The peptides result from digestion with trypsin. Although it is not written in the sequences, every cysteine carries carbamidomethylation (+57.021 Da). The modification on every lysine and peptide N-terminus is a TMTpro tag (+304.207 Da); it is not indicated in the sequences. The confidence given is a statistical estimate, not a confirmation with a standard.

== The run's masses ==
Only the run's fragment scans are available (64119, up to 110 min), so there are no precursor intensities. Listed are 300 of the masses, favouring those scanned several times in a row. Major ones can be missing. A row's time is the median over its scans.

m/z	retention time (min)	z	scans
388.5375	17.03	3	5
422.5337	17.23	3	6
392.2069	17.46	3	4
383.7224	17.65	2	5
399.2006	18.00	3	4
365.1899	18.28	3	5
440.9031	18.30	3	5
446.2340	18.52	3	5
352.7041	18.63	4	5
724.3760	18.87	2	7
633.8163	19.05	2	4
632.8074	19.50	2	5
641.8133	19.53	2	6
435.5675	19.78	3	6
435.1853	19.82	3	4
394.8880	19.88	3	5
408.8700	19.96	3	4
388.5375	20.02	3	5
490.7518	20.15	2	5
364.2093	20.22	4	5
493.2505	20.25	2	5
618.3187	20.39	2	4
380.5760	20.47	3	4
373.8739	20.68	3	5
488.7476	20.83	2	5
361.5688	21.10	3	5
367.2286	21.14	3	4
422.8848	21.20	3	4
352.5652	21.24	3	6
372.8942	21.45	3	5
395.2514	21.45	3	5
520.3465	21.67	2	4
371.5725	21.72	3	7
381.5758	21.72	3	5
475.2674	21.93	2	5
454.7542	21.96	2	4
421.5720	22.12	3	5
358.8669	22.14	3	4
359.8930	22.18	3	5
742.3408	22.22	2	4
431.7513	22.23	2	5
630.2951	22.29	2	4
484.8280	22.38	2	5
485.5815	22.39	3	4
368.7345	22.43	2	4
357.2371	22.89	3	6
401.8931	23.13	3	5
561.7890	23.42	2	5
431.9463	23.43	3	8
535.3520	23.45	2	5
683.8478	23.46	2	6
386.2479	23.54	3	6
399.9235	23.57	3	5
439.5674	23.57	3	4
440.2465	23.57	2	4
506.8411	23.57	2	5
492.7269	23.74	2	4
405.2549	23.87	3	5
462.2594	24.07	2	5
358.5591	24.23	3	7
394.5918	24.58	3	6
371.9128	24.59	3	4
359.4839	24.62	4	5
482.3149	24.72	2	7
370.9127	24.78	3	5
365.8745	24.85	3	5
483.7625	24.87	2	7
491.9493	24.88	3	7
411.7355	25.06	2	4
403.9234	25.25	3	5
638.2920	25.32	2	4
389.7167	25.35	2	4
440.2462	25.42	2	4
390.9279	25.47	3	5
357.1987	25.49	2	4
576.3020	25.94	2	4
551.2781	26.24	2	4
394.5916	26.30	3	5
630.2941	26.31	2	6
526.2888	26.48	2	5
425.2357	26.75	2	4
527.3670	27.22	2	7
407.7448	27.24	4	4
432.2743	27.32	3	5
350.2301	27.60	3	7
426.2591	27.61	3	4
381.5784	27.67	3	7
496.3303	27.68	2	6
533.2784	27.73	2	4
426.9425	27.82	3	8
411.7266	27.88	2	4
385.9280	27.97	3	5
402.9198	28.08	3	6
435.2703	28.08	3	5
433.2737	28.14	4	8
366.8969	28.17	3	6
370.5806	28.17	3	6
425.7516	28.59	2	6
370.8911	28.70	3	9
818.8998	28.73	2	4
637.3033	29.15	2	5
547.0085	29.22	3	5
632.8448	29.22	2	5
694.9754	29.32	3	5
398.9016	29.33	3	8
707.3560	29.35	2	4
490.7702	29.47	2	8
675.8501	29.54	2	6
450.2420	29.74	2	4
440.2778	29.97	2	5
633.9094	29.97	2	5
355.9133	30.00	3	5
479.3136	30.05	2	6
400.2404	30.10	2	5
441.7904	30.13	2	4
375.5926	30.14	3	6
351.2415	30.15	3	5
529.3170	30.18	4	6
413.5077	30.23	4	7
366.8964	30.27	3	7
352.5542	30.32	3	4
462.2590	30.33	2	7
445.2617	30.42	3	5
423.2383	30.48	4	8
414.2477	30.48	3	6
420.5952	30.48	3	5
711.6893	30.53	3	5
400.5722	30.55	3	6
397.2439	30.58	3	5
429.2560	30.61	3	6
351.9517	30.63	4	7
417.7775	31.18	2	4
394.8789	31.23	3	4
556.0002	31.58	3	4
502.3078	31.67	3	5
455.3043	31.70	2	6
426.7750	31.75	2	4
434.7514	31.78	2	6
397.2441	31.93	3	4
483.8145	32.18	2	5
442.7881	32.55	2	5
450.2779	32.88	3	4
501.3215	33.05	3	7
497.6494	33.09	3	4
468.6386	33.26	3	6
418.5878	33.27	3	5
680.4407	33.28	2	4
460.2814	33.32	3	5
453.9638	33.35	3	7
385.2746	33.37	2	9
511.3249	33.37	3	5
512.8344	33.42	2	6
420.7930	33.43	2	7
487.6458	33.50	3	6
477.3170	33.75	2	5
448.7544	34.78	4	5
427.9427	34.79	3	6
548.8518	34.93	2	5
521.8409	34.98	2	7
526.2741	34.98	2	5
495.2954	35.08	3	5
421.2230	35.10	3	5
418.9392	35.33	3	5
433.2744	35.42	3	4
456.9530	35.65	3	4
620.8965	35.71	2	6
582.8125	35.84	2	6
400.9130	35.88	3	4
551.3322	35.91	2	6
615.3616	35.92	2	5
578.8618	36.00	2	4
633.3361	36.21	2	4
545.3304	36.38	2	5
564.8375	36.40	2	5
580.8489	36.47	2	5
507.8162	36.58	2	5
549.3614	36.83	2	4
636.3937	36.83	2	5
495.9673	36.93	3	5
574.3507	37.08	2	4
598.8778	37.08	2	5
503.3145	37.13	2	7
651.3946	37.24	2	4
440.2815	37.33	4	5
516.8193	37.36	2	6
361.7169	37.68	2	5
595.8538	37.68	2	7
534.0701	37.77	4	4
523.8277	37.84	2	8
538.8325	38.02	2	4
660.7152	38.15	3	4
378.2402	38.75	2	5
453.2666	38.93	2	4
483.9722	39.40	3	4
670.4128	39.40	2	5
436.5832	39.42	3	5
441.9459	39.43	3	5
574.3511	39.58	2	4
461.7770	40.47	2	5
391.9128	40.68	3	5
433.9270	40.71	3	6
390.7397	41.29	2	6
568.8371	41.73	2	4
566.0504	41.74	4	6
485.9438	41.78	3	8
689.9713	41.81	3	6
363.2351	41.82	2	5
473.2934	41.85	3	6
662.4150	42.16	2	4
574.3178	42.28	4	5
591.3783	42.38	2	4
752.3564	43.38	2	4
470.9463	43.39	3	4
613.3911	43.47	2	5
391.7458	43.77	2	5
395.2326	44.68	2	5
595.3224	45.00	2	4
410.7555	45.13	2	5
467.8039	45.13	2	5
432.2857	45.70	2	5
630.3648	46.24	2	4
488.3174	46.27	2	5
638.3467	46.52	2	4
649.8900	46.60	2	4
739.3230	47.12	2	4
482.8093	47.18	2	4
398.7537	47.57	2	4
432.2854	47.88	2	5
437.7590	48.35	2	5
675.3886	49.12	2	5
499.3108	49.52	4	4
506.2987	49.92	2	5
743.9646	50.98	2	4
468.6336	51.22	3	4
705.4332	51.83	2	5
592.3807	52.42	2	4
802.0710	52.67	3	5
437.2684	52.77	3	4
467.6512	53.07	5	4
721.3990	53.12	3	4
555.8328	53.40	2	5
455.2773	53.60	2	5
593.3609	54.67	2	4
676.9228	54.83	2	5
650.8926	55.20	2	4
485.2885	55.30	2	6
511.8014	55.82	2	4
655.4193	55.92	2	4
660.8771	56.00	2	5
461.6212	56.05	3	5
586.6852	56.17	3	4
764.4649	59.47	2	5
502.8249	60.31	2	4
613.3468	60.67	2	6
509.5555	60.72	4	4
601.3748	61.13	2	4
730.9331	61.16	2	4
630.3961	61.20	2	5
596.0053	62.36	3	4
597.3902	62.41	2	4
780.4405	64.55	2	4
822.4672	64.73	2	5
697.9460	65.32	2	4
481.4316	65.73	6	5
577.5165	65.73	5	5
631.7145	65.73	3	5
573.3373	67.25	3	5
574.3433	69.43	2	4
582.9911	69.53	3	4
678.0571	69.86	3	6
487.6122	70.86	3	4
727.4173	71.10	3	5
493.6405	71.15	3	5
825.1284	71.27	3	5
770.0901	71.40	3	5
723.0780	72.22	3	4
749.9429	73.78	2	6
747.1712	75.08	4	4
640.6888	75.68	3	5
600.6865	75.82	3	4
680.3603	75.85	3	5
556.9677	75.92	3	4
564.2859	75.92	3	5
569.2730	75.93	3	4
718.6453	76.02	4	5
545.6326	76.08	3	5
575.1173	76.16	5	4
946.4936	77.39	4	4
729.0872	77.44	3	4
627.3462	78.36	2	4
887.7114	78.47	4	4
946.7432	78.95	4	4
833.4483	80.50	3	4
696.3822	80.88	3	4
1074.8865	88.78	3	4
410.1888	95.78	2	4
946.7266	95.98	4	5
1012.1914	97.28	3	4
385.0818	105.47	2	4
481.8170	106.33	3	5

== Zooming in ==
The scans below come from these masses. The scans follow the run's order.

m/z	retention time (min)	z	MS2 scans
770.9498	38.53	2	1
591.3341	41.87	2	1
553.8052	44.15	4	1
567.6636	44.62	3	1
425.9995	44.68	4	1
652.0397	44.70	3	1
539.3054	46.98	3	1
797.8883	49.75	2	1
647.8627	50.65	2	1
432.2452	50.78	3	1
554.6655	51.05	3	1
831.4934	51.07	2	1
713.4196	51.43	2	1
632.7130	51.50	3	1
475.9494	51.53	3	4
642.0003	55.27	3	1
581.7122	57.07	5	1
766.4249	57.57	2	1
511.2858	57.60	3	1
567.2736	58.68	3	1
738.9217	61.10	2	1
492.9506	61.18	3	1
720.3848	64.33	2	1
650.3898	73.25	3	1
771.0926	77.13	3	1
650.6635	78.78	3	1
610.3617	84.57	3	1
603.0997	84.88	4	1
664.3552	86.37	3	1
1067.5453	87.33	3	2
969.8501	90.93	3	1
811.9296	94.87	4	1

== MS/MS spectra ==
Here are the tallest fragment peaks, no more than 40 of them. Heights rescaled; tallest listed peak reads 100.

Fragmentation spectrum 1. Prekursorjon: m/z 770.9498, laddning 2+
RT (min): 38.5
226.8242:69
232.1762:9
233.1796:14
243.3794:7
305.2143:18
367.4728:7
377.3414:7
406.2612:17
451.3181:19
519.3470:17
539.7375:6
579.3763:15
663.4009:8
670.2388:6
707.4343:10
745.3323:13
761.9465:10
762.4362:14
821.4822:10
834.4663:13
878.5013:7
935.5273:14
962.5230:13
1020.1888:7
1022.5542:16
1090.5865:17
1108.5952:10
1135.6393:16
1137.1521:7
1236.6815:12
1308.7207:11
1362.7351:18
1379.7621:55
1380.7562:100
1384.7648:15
Call: TLSGGNQQK (0.99)
Fragment ions: whole tag at 305.2143, b1 at 406.2612, y1 at 451.3181, b2 at 519.3470, y2 at 579.3763, b4 at 663.4009, y3 at 707.4343, p-H2O^2 at 761.9465, p-NH3^2 at 762.4362, y4 at 821.4822, b6 at 834.4663, y5 at 878.5013, y6 at 935.5273, b7 at 962.5230, y7 at 1022.5542, b8 at 1090.5865, y8 at 1135.6393

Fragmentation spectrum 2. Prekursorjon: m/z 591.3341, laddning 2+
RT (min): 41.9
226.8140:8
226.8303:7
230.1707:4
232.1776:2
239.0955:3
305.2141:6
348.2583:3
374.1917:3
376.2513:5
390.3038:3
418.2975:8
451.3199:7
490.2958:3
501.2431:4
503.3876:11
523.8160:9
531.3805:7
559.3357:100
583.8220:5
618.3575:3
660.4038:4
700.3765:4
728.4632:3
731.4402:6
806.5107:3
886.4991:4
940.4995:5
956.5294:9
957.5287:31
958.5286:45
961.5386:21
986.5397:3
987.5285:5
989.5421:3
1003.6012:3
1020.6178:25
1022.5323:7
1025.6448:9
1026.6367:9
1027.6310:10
Call: LIM(+15.99)NTNR (0.90)
Fragment ions: whole tag at 305.2141, a1 at 390.3038, b1 at 418.2975, a2 at 503.3876, b2 at 531.3805, p-CH4SO^2 at 559.3357, b3-H2O at 660.4038, y6-CH4SO at 700.3765, b4-CH4SO at 728.4632, b6-H2O at 989.5421

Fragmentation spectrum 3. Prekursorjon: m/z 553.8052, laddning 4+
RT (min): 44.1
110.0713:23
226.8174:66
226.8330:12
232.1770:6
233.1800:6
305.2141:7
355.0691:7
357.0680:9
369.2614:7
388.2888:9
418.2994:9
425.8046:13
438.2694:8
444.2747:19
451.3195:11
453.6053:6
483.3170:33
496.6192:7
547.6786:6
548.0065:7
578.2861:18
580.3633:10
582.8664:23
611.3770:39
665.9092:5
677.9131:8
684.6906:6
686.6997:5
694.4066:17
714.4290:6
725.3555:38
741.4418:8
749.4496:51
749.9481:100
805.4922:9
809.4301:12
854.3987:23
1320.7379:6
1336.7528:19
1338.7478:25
Call: KIQADGHEFGSTTGR (0.99)
Fragment ions: Imm-H at 110.0713, whole tag at 305.2141, b1^2 at 369.2614, b2^2 at 425.8046, b7^3 at 453.6053, b8^3 at 496.6192, y6 at 578.2861, b5^2 at 582.8664, b6^2 at 611.3770, y7 at 725.3555, y8 at 854.3987

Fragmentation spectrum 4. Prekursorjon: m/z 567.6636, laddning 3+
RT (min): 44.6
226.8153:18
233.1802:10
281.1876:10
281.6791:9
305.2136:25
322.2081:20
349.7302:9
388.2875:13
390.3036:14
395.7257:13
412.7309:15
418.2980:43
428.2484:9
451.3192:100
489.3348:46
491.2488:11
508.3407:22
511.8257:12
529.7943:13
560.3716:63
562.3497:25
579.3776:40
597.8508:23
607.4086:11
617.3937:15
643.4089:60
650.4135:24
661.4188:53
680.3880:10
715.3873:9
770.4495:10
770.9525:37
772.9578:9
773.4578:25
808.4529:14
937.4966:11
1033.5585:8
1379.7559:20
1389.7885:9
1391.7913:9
Call: HICHELGVK (0.85)
Fragment ions: whole tag at 305.2136, y1 at 451.3192, b5^2 at 491.2488, y3 at 607.4086, b3 at 715.3873
Probably co-isolated: IAATM(+15.99)ENAQK, charge 3, m/z 567.65; its peaks: b2 at 489.3348, b3 at 560.3716, y2 at 579.3776, y3 at 650.4135, b4 at 661.4188, b5 at 808.4529, b6 at 937.4966

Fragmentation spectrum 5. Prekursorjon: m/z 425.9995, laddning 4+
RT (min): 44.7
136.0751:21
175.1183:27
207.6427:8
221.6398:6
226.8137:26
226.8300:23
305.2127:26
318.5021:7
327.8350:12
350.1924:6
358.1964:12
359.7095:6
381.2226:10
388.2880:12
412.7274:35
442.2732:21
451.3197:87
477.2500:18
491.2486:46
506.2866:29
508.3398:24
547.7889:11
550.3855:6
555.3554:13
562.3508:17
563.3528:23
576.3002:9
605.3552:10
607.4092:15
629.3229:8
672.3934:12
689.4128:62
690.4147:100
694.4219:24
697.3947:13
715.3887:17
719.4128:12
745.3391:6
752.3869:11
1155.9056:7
The same neutral mass as scan 4, in a different charge state and at about the same time. Shared peaks include scan 4's b3, b5^2, y1 and y3.
Call: HICHELGVK (0.99)
Fragment ions: b1^2 at 221.6398, whole tag at 305.2127, b5^3 at 327.8350, b3^2 at 358.1964, b1 at 442.2732, y1 at 451.3197, b5^2 at 491.2486, b6^2 at 547.7889, y2 at 550.3855, b2 at 555.3554, b7^2 at 576.3002, y3 at 607.4092, b3 at 715.3887

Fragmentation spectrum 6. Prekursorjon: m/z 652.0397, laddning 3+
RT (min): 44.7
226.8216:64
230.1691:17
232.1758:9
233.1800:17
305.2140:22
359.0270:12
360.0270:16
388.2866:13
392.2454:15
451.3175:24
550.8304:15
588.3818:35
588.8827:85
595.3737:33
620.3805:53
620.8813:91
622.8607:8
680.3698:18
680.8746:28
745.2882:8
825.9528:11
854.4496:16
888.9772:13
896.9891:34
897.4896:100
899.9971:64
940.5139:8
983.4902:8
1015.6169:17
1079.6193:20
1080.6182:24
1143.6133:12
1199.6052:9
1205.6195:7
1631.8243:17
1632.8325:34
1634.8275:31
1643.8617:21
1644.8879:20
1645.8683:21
Call: SFKESGDGSK (0.90)
Fragment ions: whole tag at 305.2140, b1 at 392.2454, y1 at 451.3175, b4^2 at 550.8304, y3 at 595.3737, b6^2 at 622.8607, b7^2 at 680.3698, b7^2+i at 680.8746, y6 at 854.4496, y7 at 983.4902

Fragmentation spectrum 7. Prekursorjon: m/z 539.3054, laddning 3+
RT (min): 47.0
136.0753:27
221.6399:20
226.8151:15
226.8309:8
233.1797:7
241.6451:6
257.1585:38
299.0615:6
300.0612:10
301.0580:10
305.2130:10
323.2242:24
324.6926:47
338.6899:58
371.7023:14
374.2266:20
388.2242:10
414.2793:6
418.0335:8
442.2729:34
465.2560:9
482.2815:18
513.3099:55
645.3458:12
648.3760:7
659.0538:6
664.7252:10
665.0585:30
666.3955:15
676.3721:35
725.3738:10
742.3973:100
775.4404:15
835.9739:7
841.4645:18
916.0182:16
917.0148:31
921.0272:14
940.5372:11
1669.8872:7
Call: HAYVVPYHGLR (0.99)
Fragment ions: Imm-Y at 136.0753, b1^2 at 221.6399, y4^2 at 241.6451, b2^2 at 257.1585, whole tag at 305.2130, b3^2 at 338.6899, y6^2 at 371.7023, b4^2 at 388.2242, a1 at 414.2793, b1 at 442.2729, y4-NH3 at 465.2560, y4 at 482.2815, b2 at 513.3099, y5 at 645.3458, a3 at 648.3760, b3 at 676.3721, y6-NH3 at 725.3738, y6 at 742.3973, b4 at 775.4404, y7 at 841.4645, y8 at 940.5372

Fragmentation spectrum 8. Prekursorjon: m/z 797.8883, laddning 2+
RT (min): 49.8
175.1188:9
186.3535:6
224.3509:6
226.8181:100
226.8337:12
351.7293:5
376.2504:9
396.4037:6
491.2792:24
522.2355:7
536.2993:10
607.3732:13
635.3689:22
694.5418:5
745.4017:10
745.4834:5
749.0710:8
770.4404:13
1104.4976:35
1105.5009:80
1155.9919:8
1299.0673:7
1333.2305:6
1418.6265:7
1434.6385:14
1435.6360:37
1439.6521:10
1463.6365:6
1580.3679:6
Call: ADPLNEEEMSR (0.90)
Fragment ions: y1 at 175.1188, b1 at 376.2504, b2 at 491.2792, y4 at 522.2355, y9 at 1104.4976

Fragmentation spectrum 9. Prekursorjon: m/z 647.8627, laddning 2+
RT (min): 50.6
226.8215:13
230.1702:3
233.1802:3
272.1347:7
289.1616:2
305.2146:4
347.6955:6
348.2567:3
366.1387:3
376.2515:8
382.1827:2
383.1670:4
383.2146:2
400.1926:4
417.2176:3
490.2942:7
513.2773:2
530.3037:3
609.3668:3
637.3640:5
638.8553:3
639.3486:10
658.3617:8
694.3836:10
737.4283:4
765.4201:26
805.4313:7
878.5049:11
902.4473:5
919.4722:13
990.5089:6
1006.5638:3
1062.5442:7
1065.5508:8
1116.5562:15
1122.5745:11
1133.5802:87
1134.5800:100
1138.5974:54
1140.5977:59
Call: ANFGALQNR (0.99)
Fragment ions: y2-NH3 at 272.1347, y2 at 289.1616, whole tag at 305.2146, a1 at 348.2567, b1 at 376.2515, y3-NH3 at 400.1926, y3 at 417.2176, b2 at 490.2942, y4-NH3 at 513.2773, y4 at 530.3037, a3 at 609.3668, b3 at 637.3640, p-H2O^2 at 638.8553, p-NH3^2 at 639.3486, y6 at 658.3617, b4 at 694.3836, a5 at 737.4283, b5 at 765.4201, y7 at 805.4313, b6 at 878.5049, y8-NH3 at 902.4473, y8 at 919.4722, b7 at 1006.5638

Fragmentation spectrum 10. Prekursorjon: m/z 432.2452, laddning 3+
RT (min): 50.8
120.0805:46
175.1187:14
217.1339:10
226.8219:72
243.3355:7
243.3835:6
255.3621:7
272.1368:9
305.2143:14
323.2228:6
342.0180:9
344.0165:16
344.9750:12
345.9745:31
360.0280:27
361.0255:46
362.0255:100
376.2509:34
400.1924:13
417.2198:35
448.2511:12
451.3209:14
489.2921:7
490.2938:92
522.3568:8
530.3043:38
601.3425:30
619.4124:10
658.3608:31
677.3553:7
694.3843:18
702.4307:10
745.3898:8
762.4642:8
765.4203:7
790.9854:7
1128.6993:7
Same neutral mass as scan 9, in a different charge state and at about the same time. Shared peaks include that scan's b1, b2, b4, b5, y3, y4 and y6.
Call: ANFGALQNR (0.99)
Fragment ions: Imm-F at 120.0805, y1 at 175.1187, y2-NH3 at 272.1368, whole tag at 305.2143, b1 at 376.2509, y3-NH3 at 400.1924, y3 at 417.2198, b2 at 490.2938, y4 at 530.3043, y5 at 601.3425, y6 at 658.3608, b4-NH3 at 677.3553, b4 at 694.3843, b5 at 765.4203

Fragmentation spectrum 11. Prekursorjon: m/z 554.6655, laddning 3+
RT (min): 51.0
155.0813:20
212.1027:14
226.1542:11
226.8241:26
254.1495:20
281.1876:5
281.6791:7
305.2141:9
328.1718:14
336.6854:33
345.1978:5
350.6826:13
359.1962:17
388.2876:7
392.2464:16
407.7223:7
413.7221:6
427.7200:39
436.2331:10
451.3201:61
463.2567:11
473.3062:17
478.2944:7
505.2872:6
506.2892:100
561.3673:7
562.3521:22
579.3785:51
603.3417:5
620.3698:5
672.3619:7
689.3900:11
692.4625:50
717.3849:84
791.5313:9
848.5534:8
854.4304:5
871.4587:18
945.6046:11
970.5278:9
Call: SNPNPGVLQK (0.99)
Fragment ions: internal PG at 155.0813, internal NP at 212.1027, internal PGV at 254.1495, y2-NH3^2 at 281.6791, whole tag at 305.2141, b1 at 392.2464, y1 at 451.3201, y6^2 at 473.3062, a2 at 478.2944, b2 at 506.2892, y2-H2O at 561.3673, y2-NH3 at 562.3521, y2 at 579.3785, b3 at 603.3417, a4 at 689.3900, y3 at 692.4625, b4 at 717.3849, y4 at 791.5313, y5 at 848.5534, b6-NH3 at 854.4304, b6 at 871.4587, y6 at 945.6046, b7 at 970.5278

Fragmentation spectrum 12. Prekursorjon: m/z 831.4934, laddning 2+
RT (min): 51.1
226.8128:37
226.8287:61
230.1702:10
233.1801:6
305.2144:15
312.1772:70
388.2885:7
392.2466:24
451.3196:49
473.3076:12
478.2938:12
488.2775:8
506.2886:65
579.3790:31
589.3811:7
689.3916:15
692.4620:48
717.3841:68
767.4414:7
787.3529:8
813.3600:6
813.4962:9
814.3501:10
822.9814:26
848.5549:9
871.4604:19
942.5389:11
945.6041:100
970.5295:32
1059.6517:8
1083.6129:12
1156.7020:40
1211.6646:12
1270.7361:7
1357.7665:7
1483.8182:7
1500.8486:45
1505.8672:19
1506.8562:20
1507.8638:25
Same neutral mass as scan 11, in a different charge state and at about the same time. The peaks in common include that scan's b6, b7, y1, y2, y3, y5, y6 and y6^2.
Call: SNPNPGVLQK (0.99)
Fragment ions: whole tag at 305.2144, b1 at 392.2466, y1 at 451.3196, y6^2 at 473.3076, a2 at 478.2938, b2-H2O at 488.2775, b2 at 506.2886, y2 at 579.3790, a4 at 689.3916, y3 at 692.4620, b4 at 717.3841, p-NH3^2 at 822.9814, y5 at 848.5549, b6 at 871.4604, a7 at 942.5389, y6 at 945.6041, b7 at 970.5295, y7 at 1059.6517, b8 at 1083.6129, y8 at 1156.7020, b9 at 1211.6646, y9 at 1270.7361

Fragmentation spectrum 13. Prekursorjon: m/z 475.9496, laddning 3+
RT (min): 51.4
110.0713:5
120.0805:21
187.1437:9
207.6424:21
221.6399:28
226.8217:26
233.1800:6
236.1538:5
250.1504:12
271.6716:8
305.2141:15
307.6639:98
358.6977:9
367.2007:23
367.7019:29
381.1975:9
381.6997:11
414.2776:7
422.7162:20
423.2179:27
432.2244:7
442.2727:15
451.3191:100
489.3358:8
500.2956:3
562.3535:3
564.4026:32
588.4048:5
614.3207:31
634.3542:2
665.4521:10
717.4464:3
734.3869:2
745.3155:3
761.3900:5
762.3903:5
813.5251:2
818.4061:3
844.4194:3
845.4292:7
Call: HGDFTIK (0.99)
Fragment ions: Imm-H at 110.0713, Imm-F at 120.0805, b1^2 at 221.6399, b2^2 at 250.1504, whole tag at 305.2141, b3^2 at 307.6639, b4^2 at 381.1975, a1 at 414.2776, b5-H2O^2 at 422.7162, b1 at 442.2727, y1 at 451.3191, y2 at 564.4026, b3 at 614.3207, y3 at 665.4521, b4 at 761.3900, b5-H2O at 844.4194

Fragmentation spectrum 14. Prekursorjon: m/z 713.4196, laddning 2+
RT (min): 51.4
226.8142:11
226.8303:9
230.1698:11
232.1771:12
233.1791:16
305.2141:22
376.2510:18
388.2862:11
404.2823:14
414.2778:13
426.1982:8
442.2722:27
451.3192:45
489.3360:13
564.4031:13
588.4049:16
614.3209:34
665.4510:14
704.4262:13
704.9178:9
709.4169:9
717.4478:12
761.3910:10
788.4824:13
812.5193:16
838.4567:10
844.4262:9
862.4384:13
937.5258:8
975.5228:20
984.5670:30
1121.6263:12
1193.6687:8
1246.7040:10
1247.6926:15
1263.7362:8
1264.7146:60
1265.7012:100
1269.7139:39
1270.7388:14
Same neutral mass as scan 13, in a different charge state and at about the same time. Shared peaks include scan 13's b1, b3, b4, y1, y2 and y3.
Call: HGDFTIK (0.99)
Fragment ions: whole tag at 305.2141, a1 at 414.2778, b1 at 442.2722, y1 at 451.3192, y2 at 564.4031, b3 at 614.3209, y3 at 665.4510, b4 at 761.3910, y4 at 812.5193, b5-H2O at 844.4262, b5 at 862.4384, b6 at 975.5228, y6 at 984.5670

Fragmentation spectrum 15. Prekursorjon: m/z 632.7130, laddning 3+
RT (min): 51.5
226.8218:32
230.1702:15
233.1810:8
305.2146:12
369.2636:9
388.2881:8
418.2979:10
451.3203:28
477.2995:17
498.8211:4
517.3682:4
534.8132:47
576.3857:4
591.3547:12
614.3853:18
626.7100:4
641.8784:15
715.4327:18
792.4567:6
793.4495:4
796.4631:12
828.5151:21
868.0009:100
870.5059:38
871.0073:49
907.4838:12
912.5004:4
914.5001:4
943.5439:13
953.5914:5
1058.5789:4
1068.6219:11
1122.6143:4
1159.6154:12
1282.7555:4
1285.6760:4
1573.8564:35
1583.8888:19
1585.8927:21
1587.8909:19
Call: KTDDLTYK (0.99)
Fragment ions: whole tag at 305.2146, b1^2 at 369.2636, y1 at 451.3203, b3^2 at 477.2995, b4^2 at 534.8132, b5^2 at 591.3547, y2 at 614.3853, p-H2O^3 at 626.7100, b6^2 at 641.8784, y3 at 715.4327, y4 at 828.5151, y5 at 943.5439, b3 at 953.5914, y6 at 1058.5789, b4 at 1068.6219, y7 at 1159.6154, b6 at 1282.7555

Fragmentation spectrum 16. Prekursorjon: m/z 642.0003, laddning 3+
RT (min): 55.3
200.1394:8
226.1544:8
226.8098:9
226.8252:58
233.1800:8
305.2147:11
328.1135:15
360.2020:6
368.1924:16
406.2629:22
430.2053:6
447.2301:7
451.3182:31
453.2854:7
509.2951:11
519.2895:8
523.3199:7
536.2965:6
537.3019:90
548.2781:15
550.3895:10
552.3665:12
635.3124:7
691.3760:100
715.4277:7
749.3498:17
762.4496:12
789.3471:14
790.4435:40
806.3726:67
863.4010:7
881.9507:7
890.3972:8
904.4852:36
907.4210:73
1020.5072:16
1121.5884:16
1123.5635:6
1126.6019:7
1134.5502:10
Call: TMPGVNLTGNSTSGQR (0.99)
Fragment ions: whole tag at 305.2147, y3 at 360.2020, internal PGVN at 368.1924, b1 at 406.2629, y4-NH3 at 430.2053, y4 at 447.2301, b2-H2O at 519.2895, b2 at 537.3019, y5 at 548.2781, y6 at 635.3124, b4 at 691.3760, y7 at 749.3498, a5 at 762.4496, y8-NH3 at 789.3471, b5 at 790.4435, y8 at 806.3726, y9-NH3 at 890.3972, b6 at 904.4852, y9 at 907.4210, y10 at 1020.5072, y11 at 1134.5502

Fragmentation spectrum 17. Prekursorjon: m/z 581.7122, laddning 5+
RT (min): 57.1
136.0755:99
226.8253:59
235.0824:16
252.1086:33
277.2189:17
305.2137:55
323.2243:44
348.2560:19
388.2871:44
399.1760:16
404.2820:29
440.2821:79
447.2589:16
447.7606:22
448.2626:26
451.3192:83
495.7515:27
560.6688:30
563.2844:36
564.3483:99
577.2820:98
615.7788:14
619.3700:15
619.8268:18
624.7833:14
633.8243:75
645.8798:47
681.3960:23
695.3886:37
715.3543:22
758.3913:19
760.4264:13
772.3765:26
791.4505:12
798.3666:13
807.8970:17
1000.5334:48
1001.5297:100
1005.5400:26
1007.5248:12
Call: NHFASEYIYNAYKDEK (0.99)
Fragment ions: Imm-Y at 136.0755, whole tag at 305.2137, y1 at 451.3192, b6^2 at 495.7515, y4^2 at 564.3483, b7^2 at 577.2820, b8^2 at 633.8243, y5^2 at 645.8798, y6^2 at 681.3960, y3 at 695.3886, b9^2 at 715.3543, b10^2 at 772.3765, b11^2 at 807.8970

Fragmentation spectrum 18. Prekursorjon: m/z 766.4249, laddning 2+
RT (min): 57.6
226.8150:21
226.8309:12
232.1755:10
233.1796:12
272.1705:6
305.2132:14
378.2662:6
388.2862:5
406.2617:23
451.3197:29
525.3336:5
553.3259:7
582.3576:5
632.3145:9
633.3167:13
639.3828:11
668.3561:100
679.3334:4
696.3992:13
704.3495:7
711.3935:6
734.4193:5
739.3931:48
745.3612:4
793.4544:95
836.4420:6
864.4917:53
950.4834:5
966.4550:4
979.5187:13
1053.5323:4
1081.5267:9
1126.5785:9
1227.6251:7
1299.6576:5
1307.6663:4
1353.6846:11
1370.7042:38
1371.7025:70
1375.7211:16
Call: TFDAPGGMK (0.99)
Fragment ions: whole tag at 305.2132, a1 at 378.2662, b1 at 406.2617, y1 at 451.3197, a2 at 525.3336, b2 at 553.3259, y2 at 582.3576, y3 at 639.3828, b3 at 668.3561, y4 at 696.3992, a4 at 711.3935, b4 at 739.3931, y5 at 793.4544, b5 at 836.4420, y6 at 864.4917, b7 at 950.4834, y7 at 979.5187, a8 at 1053.5323, b8 at 1081.5267, y8 at 1126.5785

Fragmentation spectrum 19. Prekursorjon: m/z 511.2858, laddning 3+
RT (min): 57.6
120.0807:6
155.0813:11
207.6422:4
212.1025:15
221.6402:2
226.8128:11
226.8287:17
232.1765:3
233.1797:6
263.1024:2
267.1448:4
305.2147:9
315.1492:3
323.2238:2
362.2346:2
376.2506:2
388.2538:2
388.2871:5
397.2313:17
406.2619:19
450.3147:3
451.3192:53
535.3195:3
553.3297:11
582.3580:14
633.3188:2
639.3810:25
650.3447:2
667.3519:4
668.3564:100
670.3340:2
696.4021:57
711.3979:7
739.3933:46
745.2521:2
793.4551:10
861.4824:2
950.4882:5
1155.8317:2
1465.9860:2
Same neutral mass as scan 18, in a different charge state and at about the same time. Recurring here: that scan's b3, b4, b7, y1, y2, y3, y4 and y5.
Call: TFDAPGGMK (0.99)
Fragment ions: Imm-F at 120.0807, internal PG at 155.0813, internal PGG at 212.1025, internal FD at 263.1024, whole tag at 305.2147, y5^2 at 397.2313, b1 at 406.2619, y1 at 451.3192, b2-H2O at 535.3195, b2 at 553.3297, y2 at 582.3580, y3 at 639.3810, b3-H2O at 650.3447, b3 at 668.3564, y4 at 696.4021, a4 at 711.3979, b4 at 739.3933, y5 at 793.4551, b7 at 950.4882

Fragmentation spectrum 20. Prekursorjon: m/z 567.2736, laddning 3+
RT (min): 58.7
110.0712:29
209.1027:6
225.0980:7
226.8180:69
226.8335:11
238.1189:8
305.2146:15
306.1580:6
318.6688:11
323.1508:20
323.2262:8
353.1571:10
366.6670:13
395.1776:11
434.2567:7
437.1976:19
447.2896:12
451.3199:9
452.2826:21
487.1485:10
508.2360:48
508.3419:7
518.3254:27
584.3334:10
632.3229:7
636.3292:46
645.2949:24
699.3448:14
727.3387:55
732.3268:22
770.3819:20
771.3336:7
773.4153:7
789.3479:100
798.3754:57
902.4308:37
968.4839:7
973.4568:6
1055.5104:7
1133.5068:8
Call: FDCALGSHAMMR (0.99)
Fragment ions: Imm-H at 110.0712, internal HA at 209.1027, internal SH at 225.0980, whole tag at 305.2146, y2 at 306.1580, y5^2 at 323.1508, internal GSHA at 353.1571, y6^2 at 366.6670, y7^2 at 395.1776, y3 at 437.1976, b1 at 452.2826, y4 at 508.2360, y5 at 645.2949, a3 at 699.3448, b3 at 727.3387, y6 at 732.3268, a4 at 770.3819, y7-H2O at 771.3336, y7 at 789.3479, b4 at 798.3754, y8 at 902.4308, b6 at 968.4839, b7 at 1055.5104, y10 at 1133.5068

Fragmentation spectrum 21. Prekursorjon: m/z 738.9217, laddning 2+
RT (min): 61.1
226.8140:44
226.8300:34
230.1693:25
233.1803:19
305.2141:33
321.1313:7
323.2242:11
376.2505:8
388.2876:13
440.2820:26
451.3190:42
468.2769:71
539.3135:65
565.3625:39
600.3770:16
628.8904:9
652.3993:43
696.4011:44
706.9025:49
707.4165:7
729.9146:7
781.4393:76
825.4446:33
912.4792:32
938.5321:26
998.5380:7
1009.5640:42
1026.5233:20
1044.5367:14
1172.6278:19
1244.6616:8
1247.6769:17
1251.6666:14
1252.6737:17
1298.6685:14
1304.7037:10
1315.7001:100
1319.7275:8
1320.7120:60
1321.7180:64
Call: YALEMNK (0.99)
Fragment ions: whole tag at 305.2141, a1 at 440.2820, y1 at 451.3190, b1 at 468.2769, b2 at 539.3135, y2 at 565.3625, b3 at 652.3993, y3 at 696.4011, p-H2O^2 at 729.9146, b4 at 781.4393, y4 at 825.4446, b5 at 912.4792, y5 at 938.5321, y6 at 1009.5640, b6 at 1026.5233

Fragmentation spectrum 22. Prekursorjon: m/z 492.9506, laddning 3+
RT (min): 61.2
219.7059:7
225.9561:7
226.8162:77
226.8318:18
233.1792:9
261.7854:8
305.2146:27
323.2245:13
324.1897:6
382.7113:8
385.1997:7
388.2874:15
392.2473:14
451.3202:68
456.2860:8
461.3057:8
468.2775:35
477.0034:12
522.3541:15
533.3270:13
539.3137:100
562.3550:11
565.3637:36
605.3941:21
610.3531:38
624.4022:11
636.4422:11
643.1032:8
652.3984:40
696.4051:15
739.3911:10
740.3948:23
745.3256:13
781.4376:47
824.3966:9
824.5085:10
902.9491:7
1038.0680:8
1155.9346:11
Same neutral mass as scan 21, at another charge and at about the same time. The peaks in common include that scan's b1, b2, b3, b4, y1, y2 and y3.
Call: YALEMNK (0.99)
Fragment ions: whole tag at 305.2146, y1 at 451.3202, b1 at 468.2775, b2 at 539.3137, y2 at 565.3637, a3 at 624.4022, b3 at 652.3984, y3 at 696.4051, b4 at 781.4376

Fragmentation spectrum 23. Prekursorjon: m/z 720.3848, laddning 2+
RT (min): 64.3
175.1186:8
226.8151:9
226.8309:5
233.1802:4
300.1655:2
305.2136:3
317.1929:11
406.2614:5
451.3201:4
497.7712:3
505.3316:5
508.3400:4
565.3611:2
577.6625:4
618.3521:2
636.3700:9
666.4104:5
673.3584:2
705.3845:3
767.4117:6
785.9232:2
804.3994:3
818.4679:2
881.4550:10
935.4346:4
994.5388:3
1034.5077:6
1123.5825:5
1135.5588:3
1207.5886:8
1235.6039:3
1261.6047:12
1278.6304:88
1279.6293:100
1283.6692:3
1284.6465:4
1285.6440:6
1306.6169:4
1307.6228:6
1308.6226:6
Call: TVMMNLEAAR (0.99)
Fragment ions: y1 at 175.1186, y3-NH3 at 300.1655, whole tag at 305.2136, y3 at 317.1929, b1 at 406.2614, b2 at 505.3316, b3-H2O at 618.3521, b3 at 636.3700, y6 at 673.3584, b4 at 767.4117, y7 at 804.3994, b5 at 881.4550, y8 at 935.4346, b6 at 994.5388, y9 at 1034.5077, b7 at 1123.5825

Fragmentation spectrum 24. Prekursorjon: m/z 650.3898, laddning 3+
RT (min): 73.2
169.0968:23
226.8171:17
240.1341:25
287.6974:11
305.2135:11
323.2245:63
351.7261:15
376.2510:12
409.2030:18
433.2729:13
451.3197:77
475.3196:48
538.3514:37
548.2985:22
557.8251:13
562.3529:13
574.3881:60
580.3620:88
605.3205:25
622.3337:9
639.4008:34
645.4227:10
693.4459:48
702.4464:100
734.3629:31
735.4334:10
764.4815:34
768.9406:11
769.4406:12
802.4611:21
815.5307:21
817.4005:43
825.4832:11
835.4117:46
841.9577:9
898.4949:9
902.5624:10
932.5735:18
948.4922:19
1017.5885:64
Call: GLVQISDPAAIEK (0.99)
Fragment ions: internal PA at 169.0968, internal PAA at 240.1341, whole tag at 305.2135, y1 at 451.3197, b2 at 475.3196, y2-H2O at 562.3529, b3 at 574.3881, y2 at 580.3620, y3 at 693.4459, b4 at 702.4464, y4 at 764.4815, b5 at 815.5307, b6 at 902.5624, y6 at 932.5735, b7 at 1017.5885

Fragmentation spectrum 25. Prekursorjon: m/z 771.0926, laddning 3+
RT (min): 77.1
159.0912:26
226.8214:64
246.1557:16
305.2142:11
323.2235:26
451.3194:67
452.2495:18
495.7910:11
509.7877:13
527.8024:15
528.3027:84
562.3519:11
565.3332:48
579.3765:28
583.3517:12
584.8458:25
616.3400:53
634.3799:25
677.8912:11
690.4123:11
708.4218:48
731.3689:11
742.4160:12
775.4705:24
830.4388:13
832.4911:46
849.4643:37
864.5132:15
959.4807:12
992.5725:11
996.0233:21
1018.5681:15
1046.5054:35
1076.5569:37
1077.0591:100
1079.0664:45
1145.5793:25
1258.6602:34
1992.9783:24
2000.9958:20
Call: M(+15.99)IPLGWAETGAGVEQK (0.99)
Fragment ions: Imm-W at 159.0912, whole tag at 305.2142, y1 at 451.3194, b1 at 452.2495, y2-NH3 at 562.3519, b2 at 565.3332, y2 at 579.3765, y3-H2O at 690.4123, y3 at 708.4218, b4 at 775.4705, b5 at 832.4911, y5 at 864.5132, y7 at 992.5725, b6 at 1018.5681

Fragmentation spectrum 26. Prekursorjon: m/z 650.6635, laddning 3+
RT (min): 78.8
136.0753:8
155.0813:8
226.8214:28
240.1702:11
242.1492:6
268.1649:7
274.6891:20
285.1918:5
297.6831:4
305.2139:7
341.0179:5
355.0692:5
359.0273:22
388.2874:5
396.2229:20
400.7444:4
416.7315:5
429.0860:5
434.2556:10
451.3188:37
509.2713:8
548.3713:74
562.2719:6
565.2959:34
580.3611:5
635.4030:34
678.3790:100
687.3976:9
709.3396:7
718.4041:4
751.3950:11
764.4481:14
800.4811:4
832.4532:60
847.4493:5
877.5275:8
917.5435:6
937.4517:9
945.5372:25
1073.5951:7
Call: M(+15.99)GLEYVDIFYSHR (0.90)
Fragment ions: Imm-Y at 136.0753, whole tag at 305.2139, b2 at 509.2713, y4 at 562.2719, b4-CH4SO at 687.3976, y5 at 709.3396, b4 at 751.3950, y7 at 937.4517
Probably co-isolated: EMLPGIQLESPK, charge 3, m/z 650.71; its peaks: y1 at 451.3188, y2 at 548.3713, b2 at 565.2959, y3 at 635.4030, b3 at 678.3790, y4 at 764.4481, b5 at 832.4532, y5 at 877.5275, b6 at 945.5372, b7 at 1073.5951

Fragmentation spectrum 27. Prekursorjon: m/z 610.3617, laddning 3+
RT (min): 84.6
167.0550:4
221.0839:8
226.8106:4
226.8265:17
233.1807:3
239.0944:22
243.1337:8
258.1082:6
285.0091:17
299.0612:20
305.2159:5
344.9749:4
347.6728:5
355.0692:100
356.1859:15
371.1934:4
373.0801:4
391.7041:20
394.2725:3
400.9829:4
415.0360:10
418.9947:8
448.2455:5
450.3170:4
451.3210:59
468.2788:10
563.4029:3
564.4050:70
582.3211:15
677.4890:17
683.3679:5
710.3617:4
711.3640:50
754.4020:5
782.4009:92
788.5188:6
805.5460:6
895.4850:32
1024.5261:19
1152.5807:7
Call: YNEALEQLLK (0.99)
Fragment ions: internal LE at 243.1337, internal EQ at 258.1082, whole tag at 305.2159, internal LEQ at 371.1934, y1 at 451.3210, b1 at 468.2788, y2 at 564.4050, b2 at 582.3211, y3 at 677.4890, a3 at 683.3679, b3 at 711.3640, a4 at 754.4020, b4 at 782.4009, y4-NH3 at 788.5188, y4 at 805.5460, b5 at 895.4850, b6 at 1024.5261, b7 at 1152.5807

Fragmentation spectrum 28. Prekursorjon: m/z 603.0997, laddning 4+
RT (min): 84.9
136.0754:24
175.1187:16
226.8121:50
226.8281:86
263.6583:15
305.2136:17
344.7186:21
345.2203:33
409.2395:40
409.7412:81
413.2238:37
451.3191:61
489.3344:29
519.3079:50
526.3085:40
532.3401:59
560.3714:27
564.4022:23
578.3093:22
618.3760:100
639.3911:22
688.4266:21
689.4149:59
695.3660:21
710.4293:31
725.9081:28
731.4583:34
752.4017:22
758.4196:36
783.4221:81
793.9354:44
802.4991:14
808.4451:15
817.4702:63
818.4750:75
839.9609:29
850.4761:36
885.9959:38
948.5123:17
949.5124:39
Call: VDVLIN(+0.98)GERVDALALITHR (0.98)
Fragment ions: y1 at 175.1187, y4^2 at 263.6583, whole tag at 305.2136, y3 at 413.2238, b2 at 519.3079, y4 at 526.3085, b3 at 618.3760, y5 at 639.3911, y6 at 710.4293, y13^2 at 725.9081, b4 at 731.4583, b11^2 at 758.4196, y14^2 at 783.4221, b12^2 at 793.9354, y15^2 at 839.9609, b13^2 at 850.4761, b14^2 at 885.9959

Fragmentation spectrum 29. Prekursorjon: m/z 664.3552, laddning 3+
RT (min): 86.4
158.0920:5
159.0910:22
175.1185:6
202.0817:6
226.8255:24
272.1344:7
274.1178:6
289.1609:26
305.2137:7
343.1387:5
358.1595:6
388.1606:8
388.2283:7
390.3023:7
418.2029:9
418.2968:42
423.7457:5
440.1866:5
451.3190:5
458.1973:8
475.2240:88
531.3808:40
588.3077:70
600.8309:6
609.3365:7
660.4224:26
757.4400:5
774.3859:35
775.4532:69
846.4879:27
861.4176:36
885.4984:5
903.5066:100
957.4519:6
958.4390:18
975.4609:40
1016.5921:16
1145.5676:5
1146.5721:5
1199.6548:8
Call: LLEDAGLNSWLGEGGR (0.99)
Fragment ions: y1-NH3 at 158.0920, Imm-W at 159.0910, y1 at 175.1185, internal NS at 202.0817, y3-NH3 at 272.1344, internal SW at 274.1178, y3 at 289.1609, whole tag at 305.2137, internal LED at 358.1595, internal NSW at 388.1606, a1 at 390.3023, y4 at 418.2029, b1 at 418.2968, y5-NH3 at 458.1973, y5 at 475.2240, b2 at 531.3808, y6 at 588.3077, b3 at 660.4224, b4-H2O at 757.4400, y7 at 774.3859, b4 at 775.4532, b5 at 846.4879, y8 at 861.4176, b6-H2O at 885.4984, b6 at 903.5066, y9-H2O at 957.4519, y9-NH3 at 958.4390, y9 at 975.4609, b7 at 1016.5921, y11 at 1145.5676, y11+i at 1146.5721, b9-H2O at 1199.6548

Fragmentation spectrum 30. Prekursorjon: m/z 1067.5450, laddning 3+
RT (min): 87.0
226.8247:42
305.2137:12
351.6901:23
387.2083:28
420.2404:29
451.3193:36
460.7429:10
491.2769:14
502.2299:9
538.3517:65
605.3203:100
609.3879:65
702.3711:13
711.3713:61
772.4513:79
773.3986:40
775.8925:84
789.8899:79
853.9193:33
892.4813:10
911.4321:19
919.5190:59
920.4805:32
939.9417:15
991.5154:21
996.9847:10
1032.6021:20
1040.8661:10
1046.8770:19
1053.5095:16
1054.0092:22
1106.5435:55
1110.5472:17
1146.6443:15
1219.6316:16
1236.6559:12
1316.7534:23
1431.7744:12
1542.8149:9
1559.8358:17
Call: DANPAFADLM(+15.99)FEQNGLNLFYASK (0.99)
Fragment ions: whole tag at 305.2137, b1 at 420.2404, y1 at 451.3193, b2 at 491.2769, internal PAFAD at 502.2299, y2 at 538.3517, b3 at 605.3203, y3 at 609.3879, b4 at 702.3711, y4 at 772.4513, a6 at 892.4813, y5 at 919.5190, b6 at 920.4805, b7 at 991.5154, y6 at 1032.6021, b8 at 1106.5435, y7 at 1146.6443, b9 at 1219.6316, y9 at 1316.7534

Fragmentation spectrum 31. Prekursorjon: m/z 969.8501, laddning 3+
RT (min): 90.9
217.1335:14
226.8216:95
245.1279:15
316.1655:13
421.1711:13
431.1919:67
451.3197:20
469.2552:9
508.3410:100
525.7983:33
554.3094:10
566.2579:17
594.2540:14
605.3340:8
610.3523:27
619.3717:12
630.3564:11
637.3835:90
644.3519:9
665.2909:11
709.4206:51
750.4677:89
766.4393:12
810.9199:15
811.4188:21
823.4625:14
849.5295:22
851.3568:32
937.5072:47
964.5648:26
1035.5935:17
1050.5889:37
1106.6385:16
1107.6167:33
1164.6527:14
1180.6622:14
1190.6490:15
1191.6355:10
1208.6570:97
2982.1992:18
Call: TGFVGGNLGTPFADYAADVIEGK (0.65); alternatively TGFVGGNLGTPFADYAADVLEGK (0.35)
These differ only by I and L, which have the same mass.
Fragment ions for the first candidate: internal PF-CO at 217.1335, internal PF at 245.1279, internal PFA at 316.1655, internal ADYA at 421.1711, internal PFAD at 431.1919, y1 at 451.3197, y2 at 508.3410, internal PFADY at 594.2540, b3 at 610.3523, y3-H2O at 619.3717, y3 at 637.3835, internal PFADYA at 665.2909, b4 at 709.4206, y4 at 750.4677, b5 at 766.4393, b6 at 823.4625, y5 at 849.5295, b7 at 937.5072, y6 at 964.5648, y7 at 1035.5935, b8 at 1050.5889, y8 at 1106.6385, b9 at 1107.6167, a10 at 1180.6622, b10-H2O at 1190.6490, b10-NH3 at 1191.6355, b10 at 1208.6570

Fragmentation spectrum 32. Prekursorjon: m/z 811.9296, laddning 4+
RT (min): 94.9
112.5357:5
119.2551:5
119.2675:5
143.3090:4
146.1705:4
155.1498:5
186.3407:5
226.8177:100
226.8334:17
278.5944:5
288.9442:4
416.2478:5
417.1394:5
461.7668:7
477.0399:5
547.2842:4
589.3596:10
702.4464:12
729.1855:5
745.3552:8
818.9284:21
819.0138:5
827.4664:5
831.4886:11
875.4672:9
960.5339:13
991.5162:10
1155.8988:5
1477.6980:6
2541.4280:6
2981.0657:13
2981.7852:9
Call: QGVLEEFGVTMIGATADAIDKAEDR (0.90)
Fragment ions: y5^2 at 461.7668, b3 at 589.3596, b4 at 702.4464, y13^2 at 818.9284, b5 at 831.4886, y14^2 at 875.4672, b6 at 960.5339, y16^2 at 991.5162

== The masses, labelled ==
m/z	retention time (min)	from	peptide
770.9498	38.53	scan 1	TLSGGNQQK
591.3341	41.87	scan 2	LIM(+15.99)NTNR
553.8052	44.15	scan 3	KIQADGHEFGSTTGR
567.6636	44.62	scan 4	HICHELGVK
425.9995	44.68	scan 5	HICHELGVK
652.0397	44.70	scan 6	SFKESGDGSK
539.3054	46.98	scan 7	HAYVVPYHGLR
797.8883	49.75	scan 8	ADPLNEEEMSR
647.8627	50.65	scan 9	ANFGALQNR
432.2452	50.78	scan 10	ANFGALQNR
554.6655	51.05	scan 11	SNPNPGVLQK
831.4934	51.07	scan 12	SNPNPGVLQK
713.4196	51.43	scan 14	HGDFTIK
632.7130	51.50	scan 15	KTDDLTYK
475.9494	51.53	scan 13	HGDFTIK
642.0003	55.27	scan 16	TMPGVNLTGNSTSGQR
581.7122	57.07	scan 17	NHFASEYIYNAYKDEK
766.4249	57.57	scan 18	TFDAPGGMK
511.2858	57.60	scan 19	TFDAPGGMK
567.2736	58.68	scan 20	FDCALGSHAMMR
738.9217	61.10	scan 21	YALEMNK
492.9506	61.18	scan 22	YALEMNK
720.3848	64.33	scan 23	TVMMNLEAAR
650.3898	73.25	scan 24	GLVQISDPAAIEK
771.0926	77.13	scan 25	M(+15.99)IPLGWAETGAGVEQK
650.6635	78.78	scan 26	M(+15.99)GLEYVDIFYSHR
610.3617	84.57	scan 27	YNEALEQLLK
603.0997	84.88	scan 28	VDVLIN(+0.98)GERVDALALITHR
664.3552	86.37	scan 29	LLEDAGLNSWLGEGGR
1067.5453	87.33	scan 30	DANPAFADLM(+15.99)FEQNGLNLFYASK
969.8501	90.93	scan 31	TGFVGGNLGTPFADYAADVIEGK (I or L uncertain)
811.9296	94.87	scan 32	QGVLEEFGVTMIGATADAIDKAEDR